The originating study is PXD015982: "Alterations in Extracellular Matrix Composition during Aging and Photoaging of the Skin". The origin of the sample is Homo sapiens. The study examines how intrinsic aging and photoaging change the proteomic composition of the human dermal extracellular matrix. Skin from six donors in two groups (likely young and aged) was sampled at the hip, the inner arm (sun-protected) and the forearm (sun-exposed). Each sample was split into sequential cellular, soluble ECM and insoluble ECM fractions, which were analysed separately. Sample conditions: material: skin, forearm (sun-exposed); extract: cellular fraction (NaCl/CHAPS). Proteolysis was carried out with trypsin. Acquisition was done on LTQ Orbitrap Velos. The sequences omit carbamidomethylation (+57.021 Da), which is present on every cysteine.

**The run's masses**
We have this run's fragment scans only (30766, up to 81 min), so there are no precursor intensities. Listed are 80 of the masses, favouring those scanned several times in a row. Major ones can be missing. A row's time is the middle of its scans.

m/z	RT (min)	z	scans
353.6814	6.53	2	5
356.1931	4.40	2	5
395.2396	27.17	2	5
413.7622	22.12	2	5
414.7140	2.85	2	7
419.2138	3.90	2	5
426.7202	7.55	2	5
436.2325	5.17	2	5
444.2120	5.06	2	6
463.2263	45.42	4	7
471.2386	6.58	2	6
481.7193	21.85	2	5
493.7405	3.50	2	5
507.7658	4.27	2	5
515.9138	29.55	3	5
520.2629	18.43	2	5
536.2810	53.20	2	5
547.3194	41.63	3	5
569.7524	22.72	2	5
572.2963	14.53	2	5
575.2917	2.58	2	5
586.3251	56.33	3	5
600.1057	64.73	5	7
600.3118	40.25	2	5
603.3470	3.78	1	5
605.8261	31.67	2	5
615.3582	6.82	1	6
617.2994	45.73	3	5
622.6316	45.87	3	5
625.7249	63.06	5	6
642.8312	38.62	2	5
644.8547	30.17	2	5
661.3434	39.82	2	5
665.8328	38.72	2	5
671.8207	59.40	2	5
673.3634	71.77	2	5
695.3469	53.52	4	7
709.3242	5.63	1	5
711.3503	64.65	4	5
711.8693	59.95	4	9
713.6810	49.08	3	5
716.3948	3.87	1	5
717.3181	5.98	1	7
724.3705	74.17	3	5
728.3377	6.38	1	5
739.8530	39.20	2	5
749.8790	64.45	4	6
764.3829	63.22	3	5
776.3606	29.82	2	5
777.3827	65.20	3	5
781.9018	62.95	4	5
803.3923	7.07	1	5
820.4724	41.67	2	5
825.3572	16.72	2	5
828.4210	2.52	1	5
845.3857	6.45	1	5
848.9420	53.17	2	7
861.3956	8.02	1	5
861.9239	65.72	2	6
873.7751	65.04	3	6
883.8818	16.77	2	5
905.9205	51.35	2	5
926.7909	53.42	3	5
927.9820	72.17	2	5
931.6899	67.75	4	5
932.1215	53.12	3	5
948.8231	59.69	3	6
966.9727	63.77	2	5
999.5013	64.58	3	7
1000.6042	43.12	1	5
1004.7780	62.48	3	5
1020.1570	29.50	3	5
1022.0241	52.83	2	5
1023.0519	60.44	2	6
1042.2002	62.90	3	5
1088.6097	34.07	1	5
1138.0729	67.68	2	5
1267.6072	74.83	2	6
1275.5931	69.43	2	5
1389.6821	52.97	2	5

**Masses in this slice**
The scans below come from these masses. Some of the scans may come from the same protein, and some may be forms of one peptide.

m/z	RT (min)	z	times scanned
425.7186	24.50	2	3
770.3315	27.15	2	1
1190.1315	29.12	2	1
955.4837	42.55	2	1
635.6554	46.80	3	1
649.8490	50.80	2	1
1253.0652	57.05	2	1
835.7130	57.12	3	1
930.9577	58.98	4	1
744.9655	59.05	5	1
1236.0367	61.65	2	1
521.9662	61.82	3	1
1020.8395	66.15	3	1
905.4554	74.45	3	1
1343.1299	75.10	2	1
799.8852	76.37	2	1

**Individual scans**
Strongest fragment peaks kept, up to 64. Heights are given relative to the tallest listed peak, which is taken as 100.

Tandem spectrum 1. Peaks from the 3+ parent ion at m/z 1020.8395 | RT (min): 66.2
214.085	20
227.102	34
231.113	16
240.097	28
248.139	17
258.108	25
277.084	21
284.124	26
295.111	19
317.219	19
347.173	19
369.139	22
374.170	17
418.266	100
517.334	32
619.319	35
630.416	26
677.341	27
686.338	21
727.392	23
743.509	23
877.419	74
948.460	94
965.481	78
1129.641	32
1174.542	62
Putative peptide: QFAPIHAEAPEFMEM[Oxidation]SVEQEILVTGIK - 50% / QFAPIHAEAPEFM[Oxidation]EMSVEQEILVTGIK - 40%
From: ATP synthase F(1) complex subunit beta, mitochondrial (ATP5F1B, P06576)
Fragment annotation (first sequence):
227.102 → int(PE)
240.097 → int(EQ-H2O)
248.139 → a2
258.108 → int(EQ)
277.084 → int(EM[Oxidation])
317.219 → y3
347.173 → b3
374.170 → int(PEF)
418.266 → y4
517.334 → y5
619.319 → int(PIHAEA)
630.416 → y6
677.341 → b6-NH3
743.509 → y7
877.419 → b8-NH3
948.460 → b9-NH3
965.481 → b9
1129.641 → y10
1174.542 → b11-NH3

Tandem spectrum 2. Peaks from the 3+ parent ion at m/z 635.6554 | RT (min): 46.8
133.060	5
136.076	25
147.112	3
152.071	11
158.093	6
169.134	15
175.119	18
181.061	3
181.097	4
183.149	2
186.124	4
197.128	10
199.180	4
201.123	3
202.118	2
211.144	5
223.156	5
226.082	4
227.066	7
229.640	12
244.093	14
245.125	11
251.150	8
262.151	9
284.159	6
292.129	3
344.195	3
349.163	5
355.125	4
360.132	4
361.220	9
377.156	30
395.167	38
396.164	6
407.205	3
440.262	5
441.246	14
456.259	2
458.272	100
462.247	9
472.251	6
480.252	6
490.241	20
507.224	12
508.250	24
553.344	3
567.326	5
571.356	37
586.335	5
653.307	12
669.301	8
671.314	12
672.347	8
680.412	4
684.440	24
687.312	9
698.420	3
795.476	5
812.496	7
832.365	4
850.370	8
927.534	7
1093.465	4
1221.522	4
Putative peptide: none found

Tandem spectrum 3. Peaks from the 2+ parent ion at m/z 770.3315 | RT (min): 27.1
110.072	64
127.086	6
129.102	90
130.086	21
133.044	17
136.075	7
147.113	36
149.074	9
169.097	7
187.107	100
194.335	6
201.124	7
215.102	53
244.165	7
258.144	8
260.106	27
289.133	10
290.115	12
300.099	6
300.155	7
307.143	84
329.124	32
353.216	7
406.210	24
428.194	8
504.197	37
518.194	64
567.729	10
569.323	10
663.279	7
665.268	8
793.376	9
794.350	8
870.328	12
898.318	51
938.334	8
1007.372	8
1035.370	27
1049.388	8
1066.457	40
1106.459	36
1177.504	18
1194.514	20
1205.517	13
Putative peptide: DVMQGTDEHVVCK + a sodium ion in place of a proton (+21.982 Da) (site open) - 90%
From: Immunoglobulin heavy constant mu (IGHM, P01871)
Fragment annotation:
110.072 → Imm-H
129.102 → y1-H2O
130.086 → y1-NH3
133.044 → Imm-C(cam)
147.113 → y1
187.107 → a2
215.102 → b2
260.106 → int(MQ)
289.133 → y2-H2O
290.115 → y2-NH3
307.143 → y2
406.210 → y3
518.194 → b9 2+
567.729 → b10 2+
663.279 → y11 2+
870.328 → a8
898.318 → b8
1035.370 → b9
1066.457 → y9
1177.504 → y10-NH3
1194.514 → y10

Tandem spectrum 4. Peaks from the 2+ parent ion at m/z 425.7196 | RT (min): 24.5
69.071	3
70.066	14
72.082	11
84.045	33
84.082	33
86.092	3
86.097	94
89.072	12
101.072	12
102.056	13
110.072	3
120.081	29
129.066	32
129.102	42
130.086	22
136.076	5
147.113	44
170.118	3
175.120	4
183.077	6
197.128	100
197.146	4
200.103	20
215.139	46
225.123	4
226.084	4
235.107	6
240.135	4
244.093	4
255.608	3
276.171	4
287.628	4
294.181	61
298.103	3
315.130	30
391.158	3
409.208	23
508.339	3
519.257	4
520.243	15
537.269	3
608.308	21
Putative peptide: none found

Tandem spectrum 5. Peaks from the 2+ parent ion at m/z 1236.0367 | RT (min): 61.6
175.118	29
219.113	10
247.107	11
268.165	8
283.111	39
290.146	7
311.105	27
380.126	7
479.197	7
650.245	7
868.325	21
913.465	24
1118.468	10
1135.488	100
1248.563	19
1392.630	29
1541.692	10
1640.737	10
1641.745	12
Putative peptide: M[Oxidation]YSVNGYTFGSLPGLSMCAEDR - 90%
From: Ceruloplasmin (CP, P00450)
Fragment annotation:
175.118 → y1
247.107 → b2-CH4SO
268.165 → int(LPG)
283.111 → a2
290.146 → y2
311.105 → b2
380.126 → b3-H2O
479.197 → b4-H2O
650.245 → y5
868.325 → y7
1118.468 → b10-H2O
1135.488 → y10
1248.563 → y11
1392.630 → y13
1640.737 → y15
1641.745 → y15 13C

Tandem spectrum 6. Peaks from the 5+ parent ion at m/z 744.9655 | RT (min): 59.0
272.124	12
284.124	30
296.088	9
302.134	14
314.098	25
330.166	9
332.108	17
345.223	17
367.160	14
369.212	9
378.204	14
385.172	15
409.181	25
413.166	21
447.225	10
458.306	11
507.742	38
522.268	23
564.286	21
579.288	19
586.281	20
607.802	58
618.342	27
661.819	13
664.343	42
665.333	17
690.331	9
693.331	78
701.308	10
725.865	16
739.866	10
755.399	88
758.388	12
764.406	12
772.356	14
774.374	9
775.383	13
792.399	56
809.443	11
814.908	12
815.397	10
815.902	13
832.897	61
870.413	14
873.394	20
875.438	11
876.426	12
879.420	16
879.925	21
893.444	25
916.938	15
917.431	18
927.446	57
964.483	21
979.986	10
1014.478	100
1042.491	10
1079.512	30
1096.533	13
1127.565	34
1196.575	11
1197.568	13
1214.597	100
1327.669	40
Putative peptide: HVGDLGNVTADKDGVADVSIEDSVISLSGDHCIIGR - 99%
From: Superoxide dismutase [Cu-Zn] (SOD1, P00441)
Fragment annotation:
272.124 → int(VGD)
284.124 → int(DVS-H2O)
302.134 → int(DVS)
314.098 → int(EDS-H2O)
330.166 → int(SIE)
332.108 → int(EDS)
345.223 → y3
378.204 → y6 2+
409.181 → b4
447.225 → b9 2+
458.306 → y4
507.742 → y9 2+
522.268 → b5
564.286 → y10 2+
579.288 → b6
607.802 → y11 2+
618.342 → y5
661.819 → b13 2+
664.343 → y12 2+
665.333 → a7
690.331 → b14 2+
693.331 → b7
739.866 → b15 2+
755.399 → y6
764.406 → a8
775.383 → b16 2+
792.399 → b8
814.908 → y15 2+
832.897 → b17 2+
875.438 → b9-H2O
876.426 → b9-NH3
879.420 → y16 2+
879.925 → y16 2+ 13C
893.444 → b9
916.938 → b19-H2O 2+
917.431 → b19-NH3 2+
927.446 → y8
964.483 → b10
1014.478 → y9
1079.512 → b11
1127.565 → y10
1196.575 → y11-H2O
1197.568 → b24 2+
1214.597 → y11
1327.669 → y12

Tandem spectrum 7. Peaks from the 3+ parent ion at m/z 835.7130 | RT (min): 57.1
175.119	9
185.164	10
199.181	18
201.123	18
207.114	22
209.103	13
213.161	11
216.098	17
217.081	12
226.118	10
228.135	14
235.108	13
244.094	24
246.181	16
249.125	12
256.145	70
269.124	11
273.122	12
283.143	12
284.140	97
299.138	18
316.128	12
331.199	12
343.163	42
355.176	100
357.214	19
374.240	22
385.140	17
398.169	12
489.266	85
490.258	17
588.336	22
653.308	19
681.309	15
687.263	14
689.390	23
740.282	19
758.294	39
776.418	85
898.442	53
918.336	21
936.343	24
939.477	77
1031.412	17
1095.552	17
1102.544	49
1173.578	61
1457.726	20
Putative peptide: SGAGTEDSACIPWAYYSTVDQVK - 99%
From: Ceruloplasmin (CP, P00450)
Fragment annotation:
201.123 → int(TV)
207.114 → int(AY-CO)
216.098 → b3
228.135 → int(QV)
235.108 → int(AY)
244.094 → int(DQ)
246.181 → y2
256.145 → int(PW-CO)
273.122 → b4
284.140 → int(PW)
343.163 → int(VDQ)
355.176 → int(PWA)
357.214 → y3-NH3
374.240 → y3
398.169 → int(AYY)
489.266 → y4
588.336 → y5
681.309 → int(PWAYY)
687.263 → b8-H2O
689.390 → y6
758.294 → b9-H2O
776.418 → y7
918.336 → b10-H2O
936.343 → b10
939.477 → y8
1031.412 → b11-H2O
1102.544 → y9
1173.578 → y10

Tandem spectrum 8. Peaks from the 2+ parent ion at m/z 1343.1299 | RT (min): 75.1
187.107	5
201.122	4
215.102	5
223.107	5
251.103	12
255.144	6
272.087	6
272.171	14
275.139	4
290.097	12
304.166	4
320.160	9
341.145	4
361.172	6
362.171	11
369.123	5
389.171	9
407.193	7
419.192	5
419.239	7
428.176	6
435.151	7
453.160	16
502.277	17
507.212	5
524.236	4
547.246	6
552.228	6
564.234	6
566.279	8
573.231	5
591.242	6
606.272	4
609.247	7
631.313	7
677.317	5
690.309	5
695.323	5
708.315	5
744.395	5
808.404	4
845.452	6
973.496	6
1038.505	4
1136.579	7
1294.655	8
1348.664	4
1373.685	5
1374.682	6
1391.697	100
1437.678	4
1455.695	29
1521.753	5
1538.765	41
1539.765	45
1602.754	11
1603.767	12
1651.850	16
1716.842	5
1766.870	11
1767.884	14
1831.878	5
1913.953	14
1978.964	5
Putative peptide: GVYSSDVFDIFPGTYQTLEM[Oxidation]FPR - 99%
From: Ceruloplasmin (CP, P00450)
Fragment annotation:
255.144 → y2-NH3
272.087 → int(SSD-H2O)
272.171 → y2
290.097 → int(SSD)
320.160 → b3
362.171 → int(DVF)
407.193 → b4
419.192 → int(PGTY)
419.239 → y3
453.160 → int(YSSD)
502.277 → y4-CH4SO
566.279 → y4
591.242 → b6-H2O
609.247 → b6
677.317 → y5-H2O
690.309 → b7-H2O
695.323 → y5
708.315 → b7
808.404 → y6
845.452 → y7-CH4SO
1136.579 → y9-CH4SO
1391.697 → y12-CH4SO
1437.678 → y12-H2O
1455.695 → y12
1538.765 → y13-CH4SO
1539.765 → y13-CH4SO 13C
1602.754 → y13
1603.767 → y13 13C
1651.850 → y14-CH4SO
1766.870 → y15-CH4SO
1767.884 → y15-CH4SO 13C
1913.953 → y16-CH4SO

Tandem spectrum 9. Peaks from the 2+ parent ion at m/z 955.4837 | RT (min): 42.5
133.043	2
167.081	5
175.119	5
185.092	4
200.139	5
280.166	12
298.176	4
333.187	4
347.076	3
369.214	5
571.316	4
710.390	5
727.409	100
Putative peptide: unidentified

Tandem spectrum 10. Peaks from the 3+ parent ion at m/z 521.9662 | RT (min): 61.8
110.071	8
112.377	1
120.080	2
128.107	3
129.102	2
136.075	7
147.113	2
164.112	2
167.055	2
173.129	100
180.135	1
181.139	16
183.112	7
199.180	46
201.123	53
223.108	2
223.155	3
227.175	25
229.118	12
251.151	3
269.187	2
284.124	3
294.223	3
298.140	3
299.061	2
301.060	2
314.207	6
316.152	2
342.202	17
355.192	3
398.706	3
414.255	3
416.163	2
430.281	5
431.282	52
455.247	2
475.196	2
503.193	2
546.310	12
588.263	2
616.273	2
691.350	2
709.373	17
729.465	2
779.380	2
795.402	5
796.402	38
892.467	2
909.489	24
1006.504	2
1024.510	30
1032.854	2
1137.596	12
Putative peptide: VELVTLLSYVASNR - 90%
From: Dynein regulatory complex protein 10 (IQCD, Q96DY2)
Fragment annotation:
136.075 → Imm-Y
201.123 → a2
229.118 → b2
314.207 → a3
342.202 → b3
355.192 → y6 2+
398.706 → y7 2+
455.247 → y8 2+
546.310 → y5
691.350 → y6-H2O
709.373 → y6
779.380 → y7-NH3
796.402 → y7
892.467 → y8-NH3
909.489 → y8

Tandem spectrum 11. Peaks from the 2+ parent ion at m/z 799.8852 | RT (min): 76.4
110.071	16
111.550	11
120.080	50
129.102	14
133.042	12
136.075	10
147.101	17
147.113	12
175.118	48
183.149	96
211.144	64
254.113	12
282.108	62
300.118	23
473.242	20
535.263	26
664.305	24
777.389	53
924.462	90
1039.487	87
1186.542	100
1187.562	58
Putative peptide: DSPLFDFIESCLR - 90%
From: Coatomer subunit gamma-1 (COPG1, Q9Y678)
Fragment annotation:
120.080 → Imm-F
133.042 → Imm-C(cam)
175.118 → y1
183.149 → int(PL-CO)
211.144 → int(PL)
282.108 → b3-H2O
300.118 → b3
535.263 → y4
664.305 → y5
777.389 → y6
924.462 → y7
1039.487 → y8
1186.542 → y9

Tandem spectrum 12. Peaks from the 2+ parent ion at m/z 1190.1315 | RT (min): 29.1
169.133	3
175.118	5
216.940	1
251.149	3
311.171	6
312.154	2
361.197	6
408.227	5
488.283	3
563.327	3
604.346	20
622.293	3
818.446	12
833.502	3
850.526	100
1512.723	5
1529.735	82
Putative peptide: RLEAAFRSTPPGMDLSLAPPPR - 60%
From: Class E basic helix-loop-helix protein 22 (BHLHE22, Q8NFJ8), if the peptide is right
Fragment annotation:
175.118 → y1
833.502 → y8-NH3
850.526 → y8
1512.723 → b14-NH3
1529.735 → b14

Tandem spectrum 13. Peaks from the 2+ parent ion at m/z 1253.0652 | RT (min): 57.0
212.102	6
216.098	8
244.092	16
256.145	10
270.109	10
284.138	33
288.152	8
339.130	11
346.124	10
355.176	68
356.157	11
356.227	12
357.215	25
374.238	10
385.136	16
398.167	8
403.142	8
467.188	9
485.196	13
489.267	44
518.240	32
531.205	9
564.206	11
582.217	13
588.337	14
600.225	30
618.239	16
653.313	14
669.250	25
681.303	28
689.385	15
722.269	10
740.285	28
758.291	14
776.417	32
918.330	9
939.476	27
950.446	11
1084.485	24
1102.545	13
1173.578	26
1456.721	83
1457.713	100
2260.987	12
The same neutral mass as scan 7, at another charge and at about the same time. The peaks in common include scan 7's y3, y4, y5, y6, y7, y8, y9 and y10.
Putative peptide: SGAGTEDSACIPWAYYSTVDQVK - 99%
From: Ceruloplasmin (CP, P00450)
Fragment annotation:
216.098 → b3
244.092 → int(DQ)
256.145 → int(PW-CO)
284.138 → int(PW)
346.124 → int(TED)
355.176 → int(PWA)
356.157 → b5-H2O
357.215 → y3-NH3
374.238 → y3
485.196 → b6-H2O
489.267 → y4
518.240 → int(PWAY)
588.337 → y5
600.225 → b7-H2O
618.239 → b7
681.303 → int(PWAYY)
689.385 → y6
758.291 → b9-H2O
776.417 → y7
918.330 → b10-H2O
939.476 → y8
1102.545 → y9
1173.578 → y10
1456.721 → y12
1457.713 → y12 13C

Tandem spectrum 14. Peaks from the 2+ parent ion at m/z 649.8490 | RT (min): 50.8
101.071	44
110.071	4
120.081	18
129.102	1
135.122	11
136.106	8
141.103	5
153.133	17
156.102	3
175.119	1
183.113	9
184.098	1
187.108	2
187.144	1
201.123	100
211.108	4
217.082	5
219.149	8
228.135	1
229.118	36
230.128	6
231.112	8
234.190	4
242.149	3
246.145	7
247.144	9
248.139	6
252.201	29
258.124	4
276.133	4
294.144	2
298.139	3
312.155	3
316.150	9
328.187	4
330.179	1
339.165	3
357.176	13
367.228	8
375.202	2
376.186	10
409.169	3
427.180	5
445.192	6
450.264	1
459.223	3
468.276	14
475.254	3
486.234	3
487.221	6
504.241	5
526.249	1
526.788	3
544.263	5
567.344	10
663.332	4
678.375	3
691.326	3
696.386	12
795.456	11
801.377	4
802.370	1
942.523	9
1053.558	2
Putative peptide: DLQFVEVTDVK[Label:13C(6)] - 99%
From: Fibronectin (FN1, P02751)
Fragment annotation:
101.071 → Imm-Q
120.081 → Imm-F
135.122 → y1-H2O
136.106 → y1-NH3
153.133 → y1
201.123 → a2
211.108 → b2-H2O
217.082 → int(TD)
219.149 → int(FV-CO)
229.118 → b2
234.190 → y2-H2O
242.149 → int(LQ)
247.144 → int(FV)
248.139 → int(QF-CO)
252.201 → y2
276.133 → int(QF)
298.139 → int(VTD-H2O)
316.150 → int(VTD)
328.187 → int(VEV)
339.165 → b3-H2O
357.176 → b3
367.228 → y3
375.202 → int(QFV)
376.186 → int(FVE)
445.192 → int(EVTD)
450.264 → y4-H2O
468.276 → y4
475.254 → int(FVEV)
486.234 → b4-H2O
487.221 → b4-NH3
504.241 → b4
526.788 → y9-H2O 2+
567.344 → y5
678.375 → y6-H2O
696.386 → y6
795.456 → y7
942.523 → y8
1053.558 → y9-NH3

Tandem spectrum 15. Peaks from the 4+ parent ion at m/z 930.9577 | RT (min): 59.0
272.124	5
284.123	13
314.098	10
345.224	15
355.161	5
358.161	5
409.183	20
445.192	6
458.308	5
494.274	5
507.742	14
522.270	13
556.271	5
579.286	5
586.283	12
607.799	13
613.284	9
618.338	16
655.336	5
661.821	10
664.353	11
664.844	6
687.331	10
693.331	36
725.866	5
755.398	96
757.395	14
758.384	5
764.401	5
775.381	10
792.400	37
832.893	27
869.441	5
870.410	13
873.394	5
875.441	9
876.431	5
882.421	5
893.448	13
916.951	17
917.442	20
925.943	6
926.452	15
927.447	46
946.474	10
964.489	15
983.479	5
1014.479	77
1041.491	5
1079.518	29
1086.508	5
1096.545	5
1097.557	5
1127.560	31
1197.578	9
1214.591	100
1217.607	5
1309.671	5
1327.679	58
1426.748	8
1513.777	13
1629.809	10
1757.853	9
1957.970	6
The same neutral mass as scan 6, at another charge and at about the same time. Recurring here: scan 6's y8, y9, y9 2+, y10, y11, y11 2+, y12 and y12 2+.
Putative peptide: HVGDLGNVTADKDGVADVSIEDSVISLSGDHCIIGR - 99%
From: Superoxide dismutase [Cu-Zn] (SOD1, P00441)
Fragment annotation:
272.124 → int(VGD)
345.224 → y3
358.161 → int(IED)
409.183 → b4
445.192 → int(SIED)
458.308 → y4
494.274 → a5
507.742 → y9 2+
522.270 → b5
579.286 → b6
607.799 → y11 2+
618.338 → y5
655.336 → b20 3+
661.821 → b13 2+
664.353 → y12 2+
693.331 → b7
755.398 → y6
757.395 → y14 2+
764.401 → a8
775.381 → b16 2+
792.400 → b8
832.893 → b17 2+
875.441 → b9-H2O
876.431 → b9-NH3
882.421 → b18 2+
893.448 → b9
916.951 → b19-H2O 2+
917.442 → b19-NH3 2+
925.943 → b19 2+
926.452 → precursor-H2O 4+
927.447 → y8
946.474 → b10-H2O
964.489 → b10
1014.479 → y9
1079.518 → b11
1127.560 → y10
1197.578 → b24 2+
1214.591 → y11
1309.671 → y12-H2O
1327.679 → y12
1426.748 → y13
1513.777 → y14
1757.853 → y16
1957.970 → y18

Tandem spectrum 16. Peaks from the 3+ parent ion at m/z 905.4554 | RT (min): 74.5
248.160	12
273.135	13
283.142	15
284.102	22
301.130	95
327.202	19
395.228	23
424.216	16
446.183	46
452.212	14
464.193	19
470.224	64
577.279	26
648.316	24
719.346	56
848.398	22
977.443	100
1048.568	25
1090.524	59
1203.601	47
Putative peptide: HYYIAAEEIIWNYAPSGIDIFTK - 99%
From: Ceruloplasmin (CP, P00450)
Fragment annotation:
248.160 → y2
273.135 → a2
301.130 → b2
395.228 → y3
446.183 → b3-H2O
464.193 → b3
470.224 → int(PSGID)
577.279 → b4
648.316 → b5
719.346 → b6
848.398 → b7
977.443 → b8
1048.568 → y10
1090.524 → b9
1203.601 → b10

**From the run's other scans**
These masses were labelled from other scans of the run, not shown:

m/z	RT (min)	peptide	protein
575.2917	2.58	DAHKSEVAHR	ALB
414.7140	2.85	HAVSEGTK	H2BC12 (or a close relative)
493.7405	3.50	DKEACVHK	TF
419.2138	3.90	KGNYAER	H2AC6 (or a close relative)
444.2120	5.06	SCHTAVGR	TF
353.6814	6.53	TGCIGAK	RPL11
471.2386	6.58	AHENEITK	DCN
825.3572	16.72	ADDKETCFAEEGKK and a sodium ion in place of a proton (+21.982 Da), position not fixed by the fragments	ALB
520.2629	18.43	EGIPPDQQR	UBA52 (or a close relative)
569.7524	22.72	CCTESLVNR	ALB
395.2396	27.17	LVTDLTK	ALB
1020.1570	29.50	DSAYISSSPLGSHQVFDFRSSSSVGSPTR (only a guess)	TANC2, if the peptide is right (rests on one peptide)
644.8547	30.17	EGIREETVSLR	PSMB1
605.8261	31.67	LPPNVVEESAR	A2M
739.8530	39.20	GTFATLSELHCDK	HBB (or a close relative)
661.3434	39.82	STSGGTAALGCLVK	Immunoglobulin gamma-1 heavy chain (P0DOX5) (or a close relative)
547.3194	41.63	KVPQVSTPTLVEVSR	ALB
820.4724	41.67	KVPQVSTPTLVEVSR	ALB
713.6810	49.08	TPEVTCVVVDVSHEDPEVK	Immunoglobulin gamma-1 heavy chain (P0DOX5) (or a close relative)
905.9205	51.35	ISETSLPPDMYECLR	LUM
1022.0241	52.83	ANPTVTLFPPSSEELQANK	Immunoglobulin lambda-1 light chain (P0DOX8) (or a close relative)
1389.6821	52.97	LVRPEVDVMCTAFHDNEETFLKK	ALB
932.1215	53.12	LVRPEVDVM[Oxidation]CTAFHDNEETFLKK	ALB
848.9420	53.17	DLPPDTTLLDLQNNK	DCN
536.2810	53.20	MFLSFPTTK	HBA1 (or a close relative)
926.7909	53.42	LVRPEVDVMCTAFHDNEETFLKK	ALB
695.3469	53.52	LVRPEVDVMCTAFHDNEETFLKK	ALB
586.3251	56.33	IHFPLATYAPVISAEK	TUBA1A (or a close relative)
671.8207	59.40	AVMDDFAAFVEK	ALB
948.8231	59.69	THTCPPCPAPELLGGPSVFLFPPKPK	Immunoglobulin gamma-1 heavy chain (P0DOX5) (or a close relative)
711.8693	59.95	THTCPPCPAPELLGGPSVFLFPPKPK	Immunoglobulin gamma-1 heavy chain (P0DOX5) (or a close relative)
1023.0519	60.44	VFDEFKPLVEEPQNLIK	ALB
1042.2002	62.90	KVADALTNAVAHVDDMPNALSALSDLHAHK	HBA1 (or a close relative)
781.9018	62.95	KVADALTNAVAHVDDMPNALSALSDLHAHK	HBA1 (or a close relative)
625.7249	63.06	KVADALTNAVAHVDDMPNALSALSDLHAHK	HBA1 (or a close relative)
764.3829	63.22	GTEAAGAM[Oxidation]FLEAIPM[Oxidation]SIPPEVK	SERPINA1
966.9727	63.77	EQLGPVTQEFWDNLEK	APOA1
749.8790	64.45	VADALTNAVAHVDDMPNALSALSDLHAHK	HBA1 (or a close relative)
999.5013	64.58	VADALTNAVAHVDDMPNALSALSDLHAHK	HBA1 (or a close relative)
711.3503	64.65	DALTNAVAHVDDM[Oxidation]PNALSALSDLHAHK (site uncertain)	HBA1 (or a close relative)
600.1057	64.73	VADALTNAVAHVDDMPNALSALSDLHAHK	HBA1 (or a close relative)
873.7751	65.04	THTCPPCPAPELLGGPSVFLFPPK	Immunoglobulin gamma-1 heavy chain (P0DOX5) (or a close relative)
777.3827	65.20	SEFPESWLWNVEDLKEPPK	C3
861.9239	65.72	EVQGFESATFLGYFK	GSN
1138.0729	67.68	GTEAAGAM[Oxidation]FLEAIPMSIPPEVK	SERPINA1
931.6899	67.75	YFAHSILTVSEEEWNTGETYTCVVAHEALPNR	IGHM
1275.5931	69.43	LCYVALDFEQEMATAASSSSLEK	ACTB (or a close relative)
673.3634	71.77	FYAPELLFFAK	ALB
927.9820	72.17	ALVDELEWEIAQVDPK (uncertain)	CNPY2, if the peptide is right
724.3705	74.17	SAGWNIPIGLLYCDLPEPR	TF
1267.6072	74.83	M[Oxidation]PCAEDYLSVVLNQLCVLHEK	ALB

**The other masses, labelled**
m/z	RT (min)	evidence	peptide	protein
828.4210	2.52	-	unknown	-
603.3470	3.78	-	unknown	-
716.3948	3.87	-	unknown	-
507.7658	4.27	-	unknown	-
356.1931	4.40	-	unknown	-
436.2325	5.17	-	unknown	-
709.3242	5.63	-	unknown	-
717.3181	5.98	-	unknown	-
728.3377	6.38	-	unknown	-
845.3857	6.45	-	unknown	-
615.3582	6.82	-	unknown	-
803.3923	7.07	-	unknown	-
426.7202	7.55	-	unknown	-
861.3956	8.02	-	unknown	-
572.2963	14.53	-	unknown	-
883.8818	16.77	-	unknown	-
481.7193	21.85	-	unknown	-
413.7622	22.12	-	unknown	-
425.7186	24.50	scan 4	unknown	-
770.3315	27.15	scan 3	DVMQGTDEHVVCK with a sodium ion in place of a proton (+21.982 Da); the site is not settled	IGHM
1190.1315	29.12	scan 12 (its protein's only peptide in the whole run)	RLEAAFRSTPPGMDLSLAPPPR (uncertain)	BHLHE22, if the peptide is right (rests on one peptide)
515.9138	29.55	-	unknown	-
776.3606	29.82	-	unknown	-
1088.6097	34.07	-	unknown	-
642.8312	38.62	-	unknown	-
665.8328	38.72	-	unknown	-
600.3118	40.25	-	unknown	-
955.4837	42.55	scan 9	unknown	-
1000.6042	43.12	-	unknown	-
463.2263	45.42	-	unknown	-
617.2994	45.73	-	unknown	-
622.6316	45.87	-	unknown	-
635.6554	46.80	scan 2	unknown	-
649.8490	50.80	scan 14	DLQFVEVTDVK[Label:13C(6)]	FN1
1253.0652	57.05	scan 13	SGAGTEDSACIPWAYYSTVDQVK	CP
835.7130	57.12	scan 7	SGAGTEDSACIPWAYYSTVDQVK	CP
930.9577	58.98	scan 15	HVGDLGNVTADKDGVADVSIEDSVISLSGDHCIIGR	SOD1
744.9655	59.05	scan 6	HVGDLGNVTADKDGVADVSIEDSVISLSGDHCIIGR	SOD1
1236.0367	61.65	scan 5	M[Oxidation]YSVNGYTFGSLPGLSMCAEDR	CP
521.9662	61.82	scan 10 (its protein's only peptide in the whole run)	VELVTLLSYVASNR	IQCD (rests on one peptide)
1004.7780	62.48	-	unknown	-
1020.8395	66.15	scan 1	QFAPIHAEAPEFMEM[Oxidation]SVEQEILVTGIK (site uncertain)	ATP5F1B
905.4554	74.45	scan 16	HYYIAAEEIIWNYAPSGIDIFTK	CP
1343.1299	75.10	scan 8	GVYSSDVFDIFPGTYQTLEM[Oxidation]FPR	CP
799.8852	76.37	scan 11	DSPLFDFIESCLR	COPG1

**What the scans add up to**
- Scans 5, 7, 8, 13 and 16: 4 peptides of Ceruloplasmin (CP, P00450). These scans cover residues 259-280, 373-395, 865-887 and 1009-1031 of its 1065 residues.